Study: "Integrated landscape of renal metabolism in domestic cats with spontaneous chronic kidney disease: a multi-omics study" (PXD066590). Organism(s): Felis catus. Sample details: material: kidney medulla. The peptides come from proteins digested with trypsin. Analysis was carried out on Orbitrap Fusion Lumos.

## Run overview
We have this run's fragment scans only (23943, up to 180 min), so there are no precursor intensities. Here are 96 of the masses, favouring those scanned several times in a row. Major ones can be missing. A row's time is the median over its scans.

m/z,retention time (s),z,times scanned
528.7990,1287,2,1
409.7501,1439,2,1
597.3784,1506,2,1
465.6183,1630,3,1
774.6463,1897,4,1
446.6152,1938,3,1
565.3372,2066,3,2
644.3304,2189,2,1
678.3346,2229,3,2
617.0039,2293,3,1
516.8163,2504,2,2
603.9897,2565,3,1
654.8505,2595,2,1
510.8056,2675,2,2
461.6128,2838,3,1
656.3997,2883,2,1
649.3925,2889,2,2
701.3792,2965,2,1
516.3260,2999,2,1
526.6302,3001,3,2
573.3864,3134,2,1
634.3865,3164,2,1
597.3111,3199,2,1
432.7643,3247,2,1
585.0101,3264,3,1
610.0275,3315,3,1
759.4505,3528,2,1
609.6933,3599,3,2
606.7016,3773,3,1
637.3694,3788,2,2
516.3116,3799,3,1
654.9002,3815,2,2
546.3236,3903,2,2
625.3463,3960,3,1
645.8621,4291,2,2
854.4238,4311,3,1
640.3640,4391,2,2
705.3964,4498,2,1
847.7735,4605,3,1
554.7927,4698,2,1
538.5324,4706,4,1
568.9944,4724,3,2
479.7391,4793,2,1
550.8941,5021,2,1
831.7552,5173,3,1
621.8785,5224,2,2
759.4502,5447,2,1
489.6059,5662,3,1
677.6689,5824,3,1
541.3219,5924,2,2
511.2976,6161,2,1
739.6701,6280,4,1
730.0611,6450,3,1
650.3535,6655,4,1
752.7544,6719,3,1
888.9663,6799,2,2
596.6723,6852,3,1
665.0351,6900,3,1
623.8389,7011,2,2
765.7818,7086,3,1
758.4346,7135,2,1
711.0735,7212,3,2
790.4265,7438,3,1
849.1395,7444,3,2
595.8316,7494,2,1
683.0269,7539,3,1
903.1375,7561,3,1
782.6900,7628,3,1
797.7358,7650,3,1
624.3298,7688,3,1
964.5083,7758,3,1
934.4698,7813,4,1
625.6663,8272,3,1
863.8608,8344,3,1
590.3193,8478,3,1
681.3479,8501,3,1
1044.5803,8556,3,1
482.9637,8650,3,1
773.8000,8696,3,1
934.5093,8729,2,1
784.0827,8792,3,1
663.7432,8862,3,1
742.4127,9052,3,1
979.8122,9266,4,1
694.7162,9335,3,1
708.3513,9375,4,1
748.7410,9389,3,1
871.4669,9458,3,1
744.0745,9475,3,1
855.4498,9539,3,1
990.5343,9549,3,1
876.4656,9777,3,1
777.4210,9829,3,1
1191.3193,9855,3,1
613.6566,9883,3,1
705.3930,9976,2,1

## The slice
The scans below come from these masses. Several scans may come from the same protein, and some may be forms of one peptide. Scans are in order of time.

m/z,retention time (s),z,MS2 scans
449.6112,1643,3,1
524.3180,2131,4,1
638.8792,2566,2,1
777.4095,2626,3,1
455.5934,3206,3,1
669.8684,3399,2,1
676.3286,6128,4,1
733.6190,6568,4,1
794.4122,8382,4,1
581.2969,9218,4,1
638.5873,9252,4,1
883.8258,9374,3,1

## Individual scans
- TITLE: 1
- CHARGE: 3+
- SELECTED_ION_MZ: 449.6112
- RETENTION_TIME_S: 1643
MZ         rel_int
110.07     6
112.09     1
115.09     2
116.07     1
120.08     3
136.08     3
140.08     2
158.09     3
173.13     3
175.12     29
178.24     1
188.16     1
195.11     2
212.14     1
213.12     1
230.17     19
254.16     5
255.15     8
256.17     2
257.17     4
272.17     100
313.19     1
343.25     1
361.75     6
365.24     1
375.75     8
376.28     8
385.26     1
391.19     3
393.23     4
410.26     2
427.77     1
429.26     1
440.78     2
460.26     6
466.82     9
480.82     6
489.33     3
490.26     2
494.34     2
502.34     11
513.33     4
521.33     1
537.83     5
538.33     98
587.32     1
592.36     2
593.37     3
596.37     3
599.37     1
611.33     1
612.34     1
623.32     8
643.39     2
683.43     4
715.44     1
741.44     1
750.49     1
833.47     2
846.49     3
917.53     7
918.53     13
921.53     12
Labelled peaks:
m/z 175.12: y1 +R
m/z 272.17: y2 +P
m/z 393.23: b1 +[+229.1629]-Y
m/z 750.49: b2 +K[+229.1629]
m/z 375.75: b2++
m/z 480.82: b4++ +PL
m/z 538.33: b5++ +D
m/z 158.09: y1-NH3
m/z 254.16: y2-H2O
m/z 255.15: y2-NH3
m/z 365.24: a1
m/z 683.43: internal-K[+229.1629]PLD
m/z 112.09: R-NH3 immonium
m/z 136.08: Y immonium
m/z 230.17: whole tag
Match: [+229.1629]-YK[+229.1629]PLDPR
Certainty: highly likely, 90%
From: Transketolase (TKT, A0ABI7YVR3)

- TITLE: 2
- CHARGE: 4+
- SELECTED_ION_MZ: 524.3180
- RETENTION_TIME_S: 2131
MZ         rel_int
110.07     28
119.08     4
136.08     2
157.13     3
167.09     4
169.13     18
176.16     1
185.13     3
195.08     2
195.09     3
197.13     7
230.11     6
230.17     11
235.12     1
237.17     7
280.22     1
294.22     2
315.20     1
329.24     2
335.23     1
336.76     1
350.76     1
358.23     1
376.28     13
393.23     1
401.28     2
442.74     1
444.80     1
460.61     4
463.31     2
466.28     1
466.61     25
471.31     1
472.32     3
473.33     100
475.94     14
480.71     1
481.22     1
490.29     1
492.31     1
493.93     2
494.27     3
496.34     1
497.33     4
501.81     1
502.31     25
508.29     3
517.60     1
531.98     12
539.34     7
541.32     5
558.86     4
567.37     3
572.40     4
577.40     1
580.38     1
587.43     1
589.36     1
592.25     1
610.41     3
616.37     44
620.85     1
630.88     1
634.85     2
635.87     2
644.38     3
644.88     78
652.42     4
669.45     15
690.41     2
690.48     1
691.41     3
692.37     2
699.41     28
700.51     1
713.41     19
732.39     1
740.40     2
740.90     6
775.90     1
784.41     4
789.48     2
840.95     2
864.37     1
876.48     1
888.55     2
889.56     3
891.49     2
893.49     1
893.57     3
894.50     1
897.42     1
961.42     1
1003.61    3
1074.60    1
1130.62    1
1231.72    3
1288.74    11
Labelled peaks:
m/z 376.28: y1 +K[+229.1629]
m/z 473.33: y2 +P
m/z 237.17: y2++
m/z 572.40: y3 +V
m/z 669.45: y4 +P
m/z 335.23: y4++
m/z 587.43: b1 +[+229.1629]-K[+229.1629]
m/z 294.22: b1++
m/z 700.51: b2 +I
m/z 350.76: b2++
m/z 401.28: b3++ +T
m/z 444.80: b4++ +S
m/z 1003.61: b5 +D
m/z 502.31: b5++
m/z 558.86: b6++ +L
m/z 1231.72: b7 +D
m/z 616.37: b7++
m/z 1288.74: b8 +G
m/z 644.88: b8++
m/z 713.41: b9++ +H
m/z 475.94: b9+++
m/z 508.29: b10+++ +P
m/z 541.32: b11+++ +V
m/z 652.42: y4-NH3
m/z 789.48: y5-NH3
m/z 635.87: b8-H2O++
m/z 167.09: internal-GH-CO
m/z 169.13: internal-PV-CO
m/z 195.09: internal-GH
m/z 197.13: internal-PV
m/z 235.12: internal-HP
m/z 110.07: H immonium
m/z 230.17: whole tag
Match: [+229.1629]-K[+229.1629]ITSDLDGHPVPK[+229.1629]
Certainty: almost certain, 99%
From: Transketolase (TKT, A0ABI7YVR3)

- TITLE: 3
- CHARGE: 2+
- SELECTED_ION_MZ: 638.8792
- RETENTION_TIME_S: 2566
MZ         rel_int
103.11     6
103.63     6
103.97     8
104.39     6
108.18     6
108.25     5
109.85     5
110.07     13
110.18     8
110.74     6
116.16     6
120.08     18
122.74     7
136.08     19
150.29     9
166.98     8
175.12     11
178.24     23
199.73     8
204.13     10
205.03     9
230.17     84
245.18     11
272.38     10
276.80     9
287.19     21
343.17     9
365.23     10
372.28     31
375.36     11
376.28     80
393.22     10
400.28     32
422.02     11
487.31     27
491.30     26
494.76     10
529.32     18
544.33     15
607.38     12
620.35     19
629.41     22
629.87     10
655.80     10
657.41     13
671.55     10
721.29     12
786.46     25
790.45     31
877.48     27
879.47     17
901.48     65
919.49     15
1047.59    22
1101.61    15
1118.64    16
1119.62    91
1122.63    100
Labelled peaks:
m/z 376.28: y1 +K[+229.1629]
m/z 491.30: y2 +D
m/z 620.35: y3 +E
m/z 790.45: y5 +GI
m/z 877.48: y6 +S
m/z 287.19: b1 +[+229.1629]-G
m/z 400.28: b2 +I
m/z 487.31: b3 +S
m/z 544.33: b4 +G
m/z 657.41: b5 +I
m/z 786.46: b6 +E
m/z 901.48: b7 +D
m/z 372.28: a2
m/z 629.41: a5
m/z 629.87: p-H2O++
m/z 230.17: whole tag
Match: [+229.1629]-GISGIEDK[+229.1629]
Certainty: almost certain, 99%
From: Transketolase (TKT, A0ABI7YVR3)

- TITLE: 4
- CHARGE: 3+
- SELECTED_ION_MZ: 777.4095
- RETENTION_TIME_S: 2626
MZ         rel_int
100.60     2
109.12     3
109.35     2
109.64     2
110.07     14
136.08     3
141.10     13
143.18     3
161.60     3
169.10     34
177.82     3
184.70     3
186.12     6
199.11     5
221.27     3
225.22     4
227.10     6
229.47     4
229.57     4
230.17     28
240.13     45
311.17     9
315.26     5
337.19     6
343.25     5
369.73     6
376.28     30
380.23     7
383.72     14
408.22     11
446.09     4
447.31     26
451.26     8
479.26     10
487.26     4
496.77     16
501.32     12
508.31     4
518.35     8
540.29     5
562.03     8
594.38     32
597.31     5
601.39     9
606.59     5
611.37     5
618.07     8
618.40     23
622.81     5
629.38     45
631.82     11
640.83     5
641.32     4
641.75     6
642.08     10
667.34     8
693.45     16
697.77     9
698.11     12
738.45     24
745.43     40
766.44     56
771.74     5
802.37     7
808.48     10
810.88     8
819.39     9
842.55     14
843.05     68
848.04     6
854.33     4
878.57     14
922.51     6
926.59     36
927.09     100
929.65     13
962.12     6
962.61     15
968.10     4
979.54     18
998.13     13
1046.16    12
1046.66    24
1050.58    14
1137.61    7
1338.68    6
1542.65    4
Labelled peaks:
m/z 376.28: y1 +K[+229.1629]
m/z 447.31: y2 +A
m/z 594.38: y3 +F
m/z 693.45: y4 +V
m/z 808.48: y5 +D
m/z 922.51: y6 +N
m/z 979.54: y7 +G
m/z 1050.58: y8 +A
m/z 1137.61: y9 +S
m/z 1338.68: y11 +SN
m/z 343.25: b1 +[+229.1629]-L
m/z 501.32: b3 +GT
m/z 629.38: b4 +Q
m/z 766.44: b5 +H
m/z 383.72: b5++
m/z 496.77: b7++ +PE
m/z 540.29: b8++ +S
m/z 597.31: b9++ +N
m/z 640.83: b10++ +S
m/z 819.39: b14++
m/z 611.37: b4-H2O
m/z 631.82: b10-H2O++
m/z 667.34: b11-H2O++
m/z 810.88: b14-NH3++
m/z 315.26: a1
m/z 601.39: a4
m/z 738.45: a5
m/z 771.74: p-NH3+++
m/z 110.07: H immonium
m/z 230.17: whole tag
Match: [+229.1629]-LGTQHPESNSAGNDVFAK[+229.1629]
Certainty: almost certain, 99%
From: Chloride intracellular channel protein (CLIC6, A0ABI7XXY1)

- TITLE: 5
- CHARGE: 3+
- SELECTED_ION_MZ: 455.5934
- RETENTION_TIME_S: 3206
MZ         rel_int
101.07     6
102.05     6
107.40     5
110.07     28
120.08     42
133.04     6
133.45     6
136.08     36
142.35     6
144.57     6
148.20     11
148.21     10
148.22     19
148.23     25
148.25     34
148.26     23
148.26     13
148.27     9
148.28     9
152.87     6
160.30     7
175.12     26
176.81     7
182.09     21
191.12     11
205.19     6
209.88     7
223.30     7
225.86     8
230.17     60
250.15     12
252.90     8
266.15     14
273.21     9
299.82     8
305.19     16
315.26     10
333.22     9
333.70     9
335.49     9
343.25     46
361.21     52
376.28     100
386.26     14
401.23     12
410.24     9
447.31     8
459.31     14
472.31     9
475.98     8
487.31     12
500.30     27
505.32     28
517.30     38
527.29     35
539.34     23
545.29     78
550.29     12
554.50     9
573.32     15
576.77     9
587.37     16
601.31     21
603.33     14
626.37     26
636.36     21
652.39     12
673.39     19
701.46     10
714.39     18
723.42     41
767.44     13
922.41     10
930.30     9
Labelled peaks:
m/z 376.28: y1 +K[+229.1629]
m/z 539.34: y2 +Y
m/z 626.37: y3 +S
m/z 723.42: y4 +P
m/z 361.21: b1 +[+229.1629]-M
m/z 545.29: b3 +PS
m/z 527.29: b3-H2O
m/z 333.22: a1
m/z 517.30: a3
m/z 136.08: Y immonium
m/z 230.17: whole tag
Match: [+229.1629]-MPSPPSYK[+229.1629]
Certainty: almost certain, 99%
From: Transketolase (TKT, A0ABI7YVR3)

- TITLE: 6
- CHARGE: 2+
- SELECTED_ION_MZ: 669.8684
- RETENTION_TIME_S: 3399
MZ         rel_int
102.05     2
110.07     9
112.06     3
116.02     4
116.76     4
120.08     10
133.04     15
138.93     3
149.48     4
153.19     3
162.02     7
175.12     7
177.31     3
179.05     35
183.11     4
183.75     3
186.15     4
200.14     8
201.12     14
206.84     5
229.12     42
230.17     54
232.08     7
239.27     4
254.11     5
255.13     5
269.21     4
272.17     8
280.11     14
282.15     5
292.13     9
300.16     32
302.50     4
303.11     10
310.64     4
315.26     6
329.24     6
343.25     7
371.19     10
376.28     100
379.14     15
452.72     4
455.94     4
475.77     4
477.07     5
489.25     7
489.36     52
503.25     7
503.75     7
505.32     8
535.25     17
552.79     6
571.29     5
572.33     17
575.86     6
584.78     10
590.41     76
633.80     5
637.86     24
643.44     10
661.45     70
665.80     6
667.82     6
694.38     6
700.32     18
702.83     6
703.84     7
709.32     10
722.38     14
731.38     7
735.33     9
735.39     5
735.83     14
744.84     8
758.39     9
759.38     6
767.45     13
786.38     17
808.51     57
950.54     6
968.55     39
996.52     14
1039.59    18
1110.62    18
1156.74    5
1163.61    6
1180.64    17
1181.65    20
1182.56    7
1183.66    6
Labelled peaks:
m/z 376.28: y1 +K[+229.1629]
m/z 489.36: y2 +I
m/z 590.41: y3 +T
m/z 661.45: y4 +A
m/z 808.51: y5 +F
m/z 968.55: y6 +C[+57.0215]
m/z 1039.59: y7 +A
m/z 1110.62: y8 +A
m/z 229.12: b2 +VE
m/z 300.16: b3 +A
m/z 371.19: b4 +A
m/z 643.44: y4-H2O
m/z 950.54: y6-H2O
m/z 475.77: y6-H2O++
m/z 282.15: b3-H2O
m/z 201.12: a2
m/z 232.08: internal-AC[+57.0215]
m/z 303.11: internal-AAC[+57.0215]
m/z 379.14: internal-AC[+57.0215]F
m/z 102.05: E immonium
m/z 120.08: F immonium
m/z 133.04: C(cam) immonium
m/z 230.17: whole tag
Match: VEAAC[+57.0215]FATIK[+229.1629]
Certainty: almost certain, 99%
From: Isocitrate dehydrogenase [NAD] subunit, mitochondrial (IDH3A, A0ABI7Z6N7)

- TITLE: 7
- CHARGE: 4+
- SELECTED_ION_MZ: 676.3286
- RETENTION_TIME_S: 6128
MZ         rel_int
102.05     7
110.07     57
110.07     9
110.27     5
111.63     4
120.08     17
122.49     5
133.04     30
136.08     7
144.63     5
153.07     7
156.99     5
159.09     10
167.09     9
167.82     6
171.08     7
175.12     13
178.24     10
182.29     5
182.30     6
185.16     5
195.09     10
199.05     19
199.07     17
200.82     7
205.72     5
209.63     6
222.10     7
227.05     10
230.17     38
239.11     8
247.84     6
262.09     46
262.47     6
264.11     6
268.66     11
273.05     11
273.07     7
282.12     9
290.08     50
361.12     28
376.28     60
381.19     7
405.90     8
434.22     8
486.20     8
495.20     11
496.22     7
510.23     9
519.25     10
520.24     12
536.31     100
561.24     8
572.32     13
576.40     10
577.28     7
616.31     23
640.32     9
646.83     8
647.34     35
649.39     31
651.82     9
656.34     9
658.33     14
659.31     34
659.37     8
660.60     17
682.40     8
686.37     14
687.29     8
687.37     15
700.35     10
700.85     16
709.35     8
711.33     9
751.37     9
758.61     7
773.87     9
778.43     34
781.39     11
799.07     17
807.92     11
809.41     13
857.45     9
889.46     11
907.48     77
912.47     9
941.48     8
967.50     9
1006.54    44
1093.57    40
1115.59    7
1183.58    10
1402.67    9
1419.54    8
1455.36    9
Labelled peaks:
m/z 376.28: y1 +K[+229.1629]
m/z 536.31: y2 +C[+57.0215]
m/z 268.66: y2++
m/z 649.39: y3 +L
m/z 778.43: y4 +E
m/z 907.48: y5 +E
m/z 1006.54: y6 +V
m/z 1093.57: y7 +S
m/z 1402.67: y10 +DGH
m/z 807.92: y12++ +IV
m/z 857.45: y13++ +V
m/z 781.39: y18+++
m/z 290.08: b2 +C[+57.0215]E
m/z 361.12: b3 +A
m/z 495.20: b8++
m/z 889.46: y5-H2O
m/z 967.50: y15-H2O++
m/z 486.20: b8-H2O++
m/z 133.04: a1
m/z 262.09: a2
m/z 167.09: internal-GH-CO
m/z 195.09: internal-GH
m/z 239.11: internal-HT
m/z 264.11: internal-GHS-H2O
m/z 282.12: internal-GHS
m/z 381.19: internal-GHSV
m/z 102.05: E immonium
m/z 110.07: H immonium
m/z 120.08: F immonium
m/z 159.09: W immonium
m/z 230.17: whole tag
Match: C[+57.0215]EAFGWHTVIVDGHSVEELC[+57.0215]K[+229.1629]
Certainty: almost certain, 99%
From: Transketolase (TKT, A0ABI7YVR3)

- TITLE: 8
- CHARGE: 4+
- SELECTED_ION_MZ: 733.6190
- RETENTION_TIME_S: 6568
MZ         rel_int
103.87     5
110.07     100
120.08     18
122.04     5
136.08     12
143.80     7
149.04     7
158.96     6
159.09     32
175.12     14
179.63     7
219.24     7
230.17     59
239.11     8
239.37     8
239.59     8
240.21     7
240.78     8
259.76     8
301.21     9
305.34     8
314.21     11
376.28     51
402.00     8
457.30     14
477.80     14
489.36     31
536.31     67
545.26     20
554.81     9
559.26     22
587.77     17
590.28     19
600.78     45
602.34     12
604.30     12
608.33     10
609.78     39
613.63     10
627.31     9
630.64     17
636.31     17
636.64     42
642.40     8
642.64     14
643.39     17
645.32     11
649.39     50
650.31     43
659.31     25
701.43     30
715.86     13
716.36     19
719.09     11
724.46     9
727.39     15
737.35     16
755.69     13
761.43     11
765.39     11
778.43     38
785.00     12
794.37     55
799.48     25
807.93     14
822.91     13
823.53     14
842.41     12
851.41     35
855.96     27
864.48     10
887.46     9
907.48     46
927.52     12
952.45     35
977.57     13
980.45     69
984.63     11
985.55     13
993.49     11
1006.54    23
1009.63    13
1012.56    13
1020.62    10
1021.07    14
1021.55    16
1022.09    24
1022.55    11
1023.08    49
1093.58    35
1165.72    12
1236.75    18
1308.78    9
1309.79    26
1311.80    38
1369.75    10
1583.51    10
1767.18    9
Against scan 7, the neutral mass is about 229.16 Da heavier. The peaks in common include scan 7's y1, y2, y3, y4, y5, y6, y7 and y12++. Shifted by that mass, divided by the ion's charge: scan 7's b3 to 590.28, b8++ to 609.78.
Labelled peaks:
m/z 376.28: y1 +K[+229.1629]
m/z 536.31: y2 +C[+57.0215]
m/z 649.39: y3 +L
m/z 778.43: y4 +E
m/z 907.48: y5 +E
m/z 1006.54: y6 +V
m/z 1093.58: y7 +S
m/z 807.93: y12++
m/z 590.28: b3 +[+229.1629]-C[+57.0215]EA
m/z 737.35: b4 +F
m/z 794.37: b5 +G
m/z 980.45: b6 +W
m/z 559.26: b7++ +H
m/z 609.78: b8++ +T
m/z 659.31: b9++ +V
m/z 715.86: b10++ +I
m/z 765.39: b11++ +V
m/z 822.91: b12++ +D
m/z 851.41: b13++ +G
m/z 613.63: b14+++ +H
m/z 642.64: b15+++ +S
m/z 600.78: b8-H2O++
m/z 650.31: b9-H2O++
m/z 842.41: b13-H2O++
m/z 952.45: a6
m/z 239.11: internal-HT
m/z 314.21: internal-TVI
m/z 110.07: H immonium
m/z 120.08: F immonium
m/z 159.09: W immonium
m/z 230.17: whole tag
m/z 716.36: b10++ 13C
Match: [+229.1629]-C[+57.0215]EAFGWHTVIVDGHSVEELC[+57.0215]K[+229.1629]
Certainty: almost certain, 99%
From: Transketolase (TKT, A0ABI7YVR3)

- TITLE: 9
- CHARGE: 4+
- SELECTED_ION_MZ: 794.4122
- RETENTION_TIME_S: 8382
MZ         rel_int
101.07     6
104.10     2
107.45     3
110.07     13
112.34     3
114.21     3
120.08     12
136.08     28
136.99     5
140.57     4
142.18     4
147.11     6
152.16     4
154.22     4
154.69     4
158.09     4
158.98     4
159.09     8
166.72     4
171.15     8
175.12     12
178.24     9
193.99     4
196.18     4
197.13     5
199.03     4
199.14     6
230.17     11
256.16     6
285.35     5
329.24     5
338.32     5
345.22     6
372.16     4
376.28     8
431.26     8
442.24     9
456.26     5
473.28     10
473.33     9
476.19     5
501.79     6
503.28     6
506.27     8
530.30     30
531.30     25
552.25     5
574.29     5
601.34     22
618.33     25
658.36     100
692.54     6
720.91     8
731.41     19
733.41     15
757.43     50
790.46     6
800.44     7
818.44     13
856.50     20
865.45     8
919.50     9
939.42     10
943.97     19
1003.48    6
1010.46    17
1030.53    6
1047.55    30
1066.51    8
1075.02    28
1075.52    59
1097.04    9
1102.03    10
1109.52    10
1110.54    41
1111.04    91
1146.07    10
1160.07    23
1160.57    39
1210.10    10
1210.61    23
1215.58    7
Labelled peaks:
m/z 175.12: y1 +R
m/z 345.22: y3 +GL
m/z 473.28: y5 +GA
m/z 530.30: y6 +G
m/z 601.34: y7 +A
m/z 658.36: y8 +G
m/z 757.43: y9 +V
m/z 856.50: y10 +V
m/z 329.24: b1 +[+229.1629]-V
m/z 531.30: b3 +SD
m/z 618.33: b4 +S
m/z 731.41: b5 +I
m/z 818.44: b6 +S
m/z 919.50: b7 +T
m/z 1047.55: b8 +Q
m/z 1210.61: b9 +Y
m/z 943.97: b15++
m/z 1075.02: b17++ +FD
m/z 1110.54: b18++ +A
m/z 1160.07: b19++ +V
m/z 158.09: y1-NH3
m/z 456.26: y5-NH3
m/z 800.44: b6-H2O
m/z 1030.53: b8-NH3
m/z 1066.51: b17-NH3++
m/z 1102.03: b18-NH3++
m/z 171.15: internal-VV-CO
m/z 197.13: internal-PV
m/z 199.14: internal-VV
m/z 256.16: internal-VVG
m/z 101.07: Q immonium
m/z 110.07: H immonium
m/z 120.08: F immonium
m/z 136.08: Y immonium
m/z 230.17: whole tag
m/z 1075.52: b17++ 13C
m/z 1111.04: b18++ 13C
m/z 1160.57: b19++ 13C
Match: [+229.1629]-VSDSISTQYPVVDHEFDAVVVGAGGAGLR
Certainty: almost certain, 99%
From: Succinate dehydrogenase [ubiquinone] flavoprotein subunit, mitochondrial (SDHA, A0ABI7VTC6)

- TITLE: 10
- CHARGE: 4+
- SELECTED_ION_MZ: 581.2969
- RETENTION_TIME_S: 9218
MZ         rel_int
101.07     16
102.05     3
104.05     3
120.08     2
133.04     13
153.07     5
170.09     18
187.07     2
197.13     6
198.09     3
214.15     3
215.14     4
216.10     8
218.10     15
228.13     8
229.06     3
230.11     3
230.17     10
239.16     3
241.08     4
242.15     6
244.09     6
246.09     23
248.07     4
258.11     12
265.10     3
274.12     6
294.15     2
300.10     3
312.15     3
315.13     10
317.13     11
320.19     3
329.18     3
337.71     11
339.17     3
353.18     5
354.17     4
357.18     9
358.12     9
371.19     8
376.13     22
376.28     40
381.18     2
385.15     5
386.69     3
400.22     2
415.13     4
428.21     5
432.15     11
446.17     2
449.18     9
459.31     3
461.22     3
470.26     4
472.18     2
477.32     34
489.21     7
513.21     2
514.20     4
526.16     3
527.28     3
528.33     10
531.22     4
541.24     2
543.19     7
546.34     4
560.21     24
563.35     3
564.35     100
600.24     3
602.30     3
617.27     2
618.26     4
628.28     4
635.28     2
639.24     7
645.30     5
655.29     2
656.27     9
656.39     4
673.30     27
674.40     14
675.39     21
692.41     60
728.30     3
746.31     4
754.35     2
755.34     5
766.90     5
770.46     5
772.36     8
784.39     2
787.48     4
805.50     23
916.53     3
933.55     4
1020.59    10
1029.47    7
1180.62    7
Labelled peaks:
m/z 376.28: y1 +K[+229.1629]
m/z 477.32: y2 +T
m/z 239.16: y2++
m/z 564.35: y3 +S
m/z 692.41: y4 +Q
m/z 805.50: y5 +I
m/z 933.55: y6 +Q
m/z 1020.59: y7 +S
m/z 1180.62: y8 +C[+57.0215]
m/z 246.09: b2 +NM
m/z 317.13: b3 +A
m/z 432.15: b4 +D
m/z 560.21: b5 +Q
m/z 673.30: b6 +I
m/z 772.36: b7 +V
m/z 1029.47: b9 +QE
m/z 459.31: y2-H2O
m/z 546.34: y3-H2O
m/z 674.40: y4-H2O
m/z 675.39: y4-NH3
m/z 337.71: y4-H2O++
m/z 787.48: y5-H2O
m/z 916.53: y6-NH3
m/z 766.90: y11-H2O++
m/z 229.06: b2-NH3
m/z 300.10: b3-NH3
m/z 415.13: b4-NH3
m/z 543.19: b5-NH3
m/z 655.29: b6-H2O
m/z 656.27: b6-NH3
m/z 754.35: b7-H2O
m/z 755.34: b7-NH3
m/z 218.10: a2
m/z 645.30: a6
m/z 187.07: internal-AD
m/z 198.09: internal-SQ-H2O
m/z 214.15: internal-QI-CO
m/z 216.10: internal-SQ
m/z 228.13: internal-VQ
m/z 230.11: internal-QE-CO
m/z 242.15: internal-QI
m/z 244.09: internal-DQ
m/z 248.07: internal-C[+57.0215]S
m/z 258.11: internal-QE
m/z 274.12: internal-IC[+57.0215]
m/z 315.13: internal-ADQ
m/z 329.18: internal-SQI
m/z 353.18: internal-QEI-H2O
m/z 357.18: internal-DQI
m/z 358.12: internal-C[+57.0215]SQ-H2O
m/z 371.19: internal-QEI
m/z 376.13: internal-C[+57.0215]SQ
m/z 428.21: internal-ADQI
m/z 446.17: internal-MADQ
m/z 470.26: internal-IVQE
m/z 489.21: internal-IC[+57.0215]SQ
m/z 531.22: internal-QEIC[+57.0215]
m/z 101.07: Q immonium
m/z 102.05: E immonium
m/z 104.05: M immonium
m/z 133.04: C(cam) immonium
m/z 230.17: whole tag
Match: NMADQIVQEIC[+57.0215]SQIQSTK[+229.1629]
Certainty: almost certain, 99%
From: Transketolase (TKT, A0ABI7YVR3)

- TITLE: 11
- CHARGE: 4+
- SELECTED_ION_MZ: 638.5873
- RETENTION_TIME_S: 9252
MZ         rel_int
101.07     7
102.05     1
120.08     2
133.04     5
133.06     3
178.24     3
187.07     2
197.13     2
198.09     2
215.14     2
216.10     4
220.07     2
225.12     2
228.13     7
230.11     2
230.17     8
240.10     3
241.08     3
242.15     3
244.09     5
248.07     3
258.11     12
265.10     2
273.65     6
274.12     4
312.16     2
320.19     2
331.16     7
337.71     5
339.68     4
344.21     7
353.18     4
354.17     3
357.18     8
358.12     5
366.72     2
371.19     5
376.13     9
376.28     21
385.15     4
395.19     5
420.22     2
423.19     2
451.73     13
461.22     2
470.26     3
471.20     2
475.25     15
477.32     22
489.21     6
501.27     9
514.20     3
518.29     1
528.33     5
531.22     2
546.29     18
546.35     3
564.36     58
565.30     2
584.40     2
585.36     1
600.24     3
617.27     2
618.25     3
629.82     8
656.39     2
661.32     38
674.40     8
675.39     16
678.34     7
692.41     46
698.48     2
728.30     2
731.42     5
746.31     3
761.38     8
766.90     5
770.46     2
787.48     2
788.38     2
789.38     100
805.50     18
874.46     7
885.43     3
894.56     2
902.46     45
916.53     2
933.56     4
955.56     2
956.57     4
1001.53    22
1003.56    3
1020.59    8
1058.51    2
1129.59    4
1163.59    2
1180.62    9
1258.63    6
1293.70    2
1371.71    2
Relative to scan 10, this peptide measures about 229.16 Da heavier. The peaks in common include scan 10's y1, y2, y3, y4, y5, y6, y7 and y8. Moved by the same mass: scan 10's b2 to 475.25, b3 to 546.29, b4 to 661.32, b5 to 789.38, b6 to 902.46.
Labelled peaks:
m/z 376.28: y1 +K[+229.1629]
m/z 477.32: y2 +T
m/z 564.36: y3 +S
m/z 692.41: y4 +Q
m/z 805.50: y5 +I
m/z 933.56: y6 +Q
m/z 1020.59: y7 +S
m/z 1180.62: y8 +C[+57.0215]
m/z 1293.70: y9 +I
m/z 344.21: b1 +[+229.1629]-N
m/z 475.25: b2 +M
m/z 546.29: b3 +A
m/z 661.32: b4 +D
m/z 789.38: b5 +Q
m/z 902.46: b6 +I
m/z 1001.53: b7 +V
m/z 1129.59: b8 +Q
m/z 1258.63: b9 +E
m/z 1371.71: b10 +I
m/z 546.35: y3-H2O
m/z 674.40: y4-H2O
m/z 675.39: y4-NH3
m/z 337.71: y4-H2O++
m/z 787.48: y5-H2O
m/z 916.53: y6-NH3
m/z 1003.56: y7-NH3
m/z 1163.59: y8-NH3
m/z 766.90: y11-H2O++
m/z 885.43: b6-NH3
m/z 518.29: a3
m/z 761.38: a5
m/z 874.46: a6
m/z 187.07: internal-AD
m/z 198.09: internal-SQ-H2O
m/z 216.10: internal-SQ
m/z 220.07: internal-C[+57.0215]S-CO
m/z 228.13: internal-VQ
m/z 230.11: internal-QE-CO
m/z 240.10: internal-QE-H2O
m/z 242.15: internal-QI
m/z 244.09: internal-DQ
m/z 248.07: internal-C[+57.0215]S
m/z 258.11: internal-QE
m/z 274.12: internal-IC[+57.0215]
m/z 353.18: internal-QEI-H2O
m/z 357.18: internal-DQI
m/z 358.12: internal-C[+57.0215]SQ-H2O
m/z 371.19: internal-QEI
m/z 376.13: internal-C[+57.0215]SQ
m/z 470.26: internal-IVQE
m/z 489.21: internal-IC[+57.0215]SQ
m/z 531.22: internal-QEIC[+57.0215]
m/z 101.07: Q immonium
m/z 102.05: E immonium
m/z 133.04: C(cam) immonium
m/z 230.17: whole tag
Match: [+229.1629]-NMADQIVQEIC[+57.0215]SQIQSTK[+229.1629]
Certainty: almost certain, 99%
From: Transketolase (TKT, A0ABI7YVR3)

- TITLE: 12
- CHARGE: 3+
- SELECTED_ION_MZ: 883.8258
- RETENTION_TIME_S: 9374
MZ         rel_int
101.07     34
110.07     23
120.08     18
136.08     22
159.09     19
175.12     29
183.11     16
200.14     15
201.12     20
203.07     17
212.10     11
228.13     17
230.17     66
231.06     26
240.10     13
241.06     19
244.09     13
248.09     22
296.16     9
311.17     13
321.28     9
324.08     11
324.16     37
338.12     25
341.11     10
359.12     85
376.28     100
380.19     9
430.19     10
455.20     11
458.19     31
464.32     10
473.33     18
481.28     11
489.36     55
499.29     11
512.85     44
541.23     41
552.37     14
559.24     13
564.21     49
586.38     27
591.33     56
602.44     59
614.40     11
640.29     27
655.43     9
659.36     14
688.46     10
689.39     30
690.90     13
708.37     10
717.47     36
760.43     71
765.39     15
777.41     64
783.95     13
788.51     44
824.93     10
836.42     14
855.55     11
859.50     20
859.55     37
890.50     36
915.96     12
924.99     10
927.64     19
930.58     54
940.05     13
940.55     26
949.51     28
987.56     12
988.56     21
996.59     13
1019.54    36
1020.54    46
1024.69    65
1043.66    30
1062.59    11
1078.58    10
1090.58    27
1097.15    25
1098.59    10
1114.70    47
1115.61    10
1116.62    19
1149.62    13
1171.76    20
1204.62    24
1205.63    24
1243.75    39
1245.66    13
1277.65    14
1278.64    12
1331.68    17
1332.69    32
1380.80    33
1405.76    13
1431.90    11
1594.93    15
Labelled peaks:
m/z 376.28: y1 +K[+229.1629]
m/z 489.36: y2 +L
m/z 602.44: y3 +L
m/z 717.47: y4 +D
m/z 788.51: y5 +A
m/z 859.55: y6 +A
m/z 930.58: y7 +A
m/z 1043.66: y8 +L
m/z 1114.70: y9 +A
m/z 1243.75: y10 +E
m/z 1380.80: y11 +H
m/z 690.90: y11++
m/z 1594.93: y13 +TL
m/z 940.05: y17++
m/z 996.59: y18++ +I
m/z 231.06: b2 +DD
m/z 359.12: b3 +Q
m/z 458.19: b4 +V
m/z 559.24: b5 +T
m/z 341.11: b3-H2O
m/z 541.23: b5-H2O
m/z 640.29: b6-H2O
m/z 203.07: a2
m/z 430.19: a4
m/z 228.13: internal-AGV
m/z 380.19: internal-LHE
m/z 101.07: Q immonium
m/z 110.07: H immonium
m/z 230.17: whole tag
m/z 940.55: y17++ 13C
Match: DDQVTVIGAGVTLHEALAAADLLK[+229.1629]
Certainty: almost certain, 99%
From: Transketolase (TKT, A0ABI7YVR3)

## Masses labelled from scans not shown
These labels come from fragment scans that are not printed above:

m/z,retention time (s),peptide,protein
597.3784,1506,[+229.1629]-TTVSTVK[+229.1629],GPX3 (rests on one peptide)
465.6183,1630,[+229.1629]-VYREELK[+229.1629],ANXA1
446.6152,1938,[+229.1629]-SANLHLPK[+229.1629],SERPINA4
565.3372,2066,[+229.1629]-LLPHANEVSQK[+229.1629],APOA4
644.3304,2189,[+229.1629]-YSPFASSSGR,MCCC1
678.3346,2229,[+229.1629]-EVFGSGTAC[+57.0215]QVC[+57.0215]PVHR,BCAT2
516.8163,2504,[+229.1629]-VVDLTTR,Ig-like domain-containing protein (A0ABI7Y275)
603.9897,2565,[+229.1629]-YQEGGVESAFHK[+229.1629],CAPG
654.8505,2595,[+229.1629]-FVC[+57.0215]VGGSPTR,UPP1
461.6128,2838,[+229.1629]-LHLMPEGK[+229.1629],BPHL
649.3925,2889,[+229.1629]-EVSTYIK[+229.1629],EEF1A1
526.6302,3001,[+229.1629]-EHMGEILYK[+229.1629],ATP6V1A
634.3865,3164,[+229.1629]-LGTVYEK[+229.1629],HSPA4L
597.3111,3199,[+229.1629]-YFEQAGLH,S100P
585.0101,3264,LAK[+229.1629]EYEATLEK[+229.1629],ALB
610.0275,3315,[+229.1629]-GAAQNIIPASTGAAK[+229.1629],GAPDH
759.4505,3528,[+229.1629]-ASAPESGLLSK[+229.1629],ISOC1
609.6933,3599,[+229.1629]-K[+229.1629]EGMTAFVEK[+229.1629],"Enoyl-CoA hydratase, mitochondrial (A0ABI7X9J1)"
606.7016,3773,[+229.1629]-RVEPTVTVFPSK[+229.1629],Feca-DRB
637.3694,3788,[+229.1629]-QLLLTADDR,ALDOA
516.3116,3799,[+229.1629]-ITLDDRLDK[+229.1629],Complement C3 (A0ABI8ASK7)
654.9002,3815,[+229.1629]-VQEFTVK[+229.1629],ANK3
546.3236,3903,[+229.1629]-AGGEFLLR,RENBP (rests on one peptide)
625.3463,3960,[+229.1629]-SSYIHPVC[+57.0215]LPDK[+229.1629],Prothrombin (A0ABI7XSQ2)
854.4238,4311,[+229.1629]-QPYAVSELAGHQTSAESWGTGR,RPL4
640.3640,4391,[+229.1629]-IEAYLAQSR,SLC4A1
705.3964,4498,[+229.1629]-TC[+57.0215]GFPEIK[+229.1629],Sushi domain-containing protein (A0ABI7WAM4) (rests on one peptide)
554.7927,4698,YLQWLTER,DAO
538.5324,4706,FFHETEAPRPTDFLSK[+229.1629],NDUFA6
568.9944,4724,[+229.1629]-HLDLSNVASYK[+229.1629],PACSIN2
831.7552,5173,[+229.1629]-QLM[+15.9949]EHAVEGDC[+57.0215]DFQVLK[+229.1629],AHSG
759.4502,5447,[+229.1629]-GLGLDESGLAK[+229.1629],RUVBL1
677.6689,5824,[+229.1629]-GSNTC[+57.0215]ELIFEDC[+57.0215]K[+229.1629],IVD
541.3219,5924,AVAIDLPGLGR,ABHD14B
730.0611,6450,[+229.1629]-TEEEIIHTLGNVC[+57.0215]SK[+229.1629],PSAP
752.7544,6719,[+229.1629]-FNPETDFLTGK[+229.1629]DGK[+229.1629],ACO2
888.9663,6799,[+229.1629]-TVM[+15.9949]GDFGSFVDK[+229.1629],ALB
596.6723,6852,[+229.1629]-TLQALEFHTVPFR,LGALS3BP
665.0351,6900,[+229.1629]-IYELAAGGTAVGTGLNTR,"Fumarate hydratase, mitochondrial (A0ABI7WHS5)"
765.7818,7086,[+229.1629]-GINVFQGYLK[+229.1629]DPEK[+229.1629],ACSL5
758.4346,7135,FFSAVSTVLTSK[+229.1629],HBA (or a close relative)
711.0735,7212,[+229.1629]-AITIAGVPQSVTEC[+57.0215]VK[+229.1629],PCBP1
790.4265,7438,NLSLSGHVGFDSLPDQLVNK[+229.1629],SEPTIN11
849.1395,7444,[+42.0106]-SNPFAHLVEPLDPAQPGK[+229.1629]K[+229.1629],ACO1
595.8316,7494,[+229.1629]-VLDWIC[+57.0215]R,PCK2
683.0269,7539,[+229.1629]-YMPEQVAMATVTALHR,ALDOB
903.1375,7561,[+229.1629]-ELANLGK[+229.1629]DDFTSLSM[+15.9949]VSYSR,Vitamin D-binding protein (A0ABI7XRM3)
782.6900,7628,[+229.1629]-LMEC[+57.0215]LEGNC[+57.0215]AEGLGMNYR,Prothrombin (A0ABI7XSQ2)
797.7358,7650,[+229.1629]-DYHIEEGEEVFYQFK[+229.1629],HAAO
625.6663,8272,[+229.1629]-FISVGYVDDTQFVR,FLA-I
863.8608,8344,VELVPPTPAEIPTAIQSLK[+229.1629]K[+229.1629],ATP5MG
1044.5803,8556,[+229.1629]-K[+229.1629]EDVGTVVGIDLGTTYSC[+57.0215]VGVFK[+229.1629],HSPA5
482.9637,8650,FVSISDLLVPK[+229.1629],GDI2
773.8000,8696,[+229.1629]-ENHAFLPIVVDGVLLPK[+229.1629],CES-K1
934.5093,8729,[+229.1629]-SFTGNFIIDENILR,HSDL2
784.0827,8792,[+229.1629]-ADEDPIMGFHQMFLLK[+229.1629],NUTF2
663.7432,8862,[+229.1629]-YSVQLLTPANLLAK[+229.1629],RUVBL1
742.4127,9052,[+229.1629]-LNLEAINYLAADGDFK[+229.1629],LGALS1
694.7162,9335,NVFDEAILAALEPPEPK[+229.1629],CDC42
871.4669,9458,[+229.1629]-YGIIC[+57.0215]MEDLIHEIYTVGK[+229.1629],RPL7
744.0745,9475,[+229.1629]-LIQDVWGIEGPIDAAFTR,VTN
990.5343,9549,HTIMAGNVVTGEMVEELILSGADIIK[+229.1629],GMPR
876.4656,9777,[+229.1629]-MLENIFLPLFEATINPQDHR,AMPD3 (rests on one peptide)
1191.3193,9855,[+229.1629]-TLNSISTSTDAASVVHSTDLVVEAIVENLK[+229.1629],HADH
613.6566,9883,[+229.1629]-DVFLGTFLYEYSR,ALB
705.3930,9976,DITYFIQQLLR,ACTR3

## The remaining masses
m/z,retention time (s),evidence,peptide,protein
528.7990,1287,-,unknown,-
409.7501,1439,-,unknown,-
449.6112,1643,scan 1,[+229.1629]-YK[+229.1629]PLDPR,TKT
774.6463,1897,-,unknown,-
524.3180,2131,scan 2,[+229.1629]-K[+229.1629]ITSDLDGHPVPK[+229.1629],TKT
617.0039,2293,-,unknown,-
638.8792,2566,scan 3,[+229.1629]-GISGIEDK[+229.1629],TKT
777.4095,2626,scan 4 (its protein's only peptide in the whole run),[+229.1629]-LGTQHPESNSAGNDVFAK[+229.1629],CLIC6 (rests on one peptide)
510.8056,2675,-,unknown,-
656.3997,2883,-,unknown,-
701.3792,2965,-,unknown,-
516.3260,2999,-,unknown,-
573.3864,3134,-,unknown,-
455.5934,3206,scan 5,[+229.1629]-MPSPPSYK[+229.1629],TKT
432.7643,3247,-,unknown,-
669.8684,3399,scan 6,VEAAC[+57.0215]FATIK[+229.1629],IDH3A
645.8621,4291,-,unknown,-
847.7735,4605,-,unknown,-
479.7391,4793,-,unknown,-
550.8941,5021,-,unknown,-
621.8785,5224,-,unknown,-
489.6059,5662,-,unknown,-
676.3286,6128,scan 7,C[+57.0215]EAFGWHTVIVDGHSVEELC[+57.0215]K[+229.1629],TKT
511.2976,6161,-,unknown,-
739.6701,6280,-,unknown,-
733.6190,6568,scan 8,[+229.1629]-C[+57.0215]EAFGWHTVIVDGHSVEELC[+57.0215]K[+229.1629],TKT
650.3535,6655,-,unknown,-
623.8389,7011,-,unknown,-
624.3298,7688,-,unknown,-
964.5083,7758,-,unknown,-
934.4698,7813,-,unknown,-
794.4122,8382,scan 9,[+229.1629]-VSDSISTQYPVVDHEFDAVVVGAGGAGLR,SDHA
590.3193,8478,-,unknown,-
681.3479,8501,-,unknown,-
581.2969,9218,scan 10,NMADQIVQEIC[+57.0215]SQIQSTK[+229.1629],TKT
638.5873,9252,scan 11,[+229.1629]-NMADQIVQEIC[+57.0215]SQIQSTK[+229.1629],TKT
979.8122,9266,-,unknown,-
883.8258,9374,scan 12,DDQVTVIGAGVTLHEALAAADLLK[+229.1629],TKT
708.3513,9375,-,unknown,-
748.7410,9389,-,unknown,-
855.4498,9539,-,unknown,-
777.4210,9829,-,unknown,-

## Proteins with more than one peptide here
- Scans 1, 2, 3, 5, 7, 8, 10, 11 and 12: 7 peptides of Transketolase (TKT, A0ABI7YVR3). These scans cover residues 58-64, 102-114, 269-289, 310-317, 328-345, 366-373 and 563-586 of its 686 residues.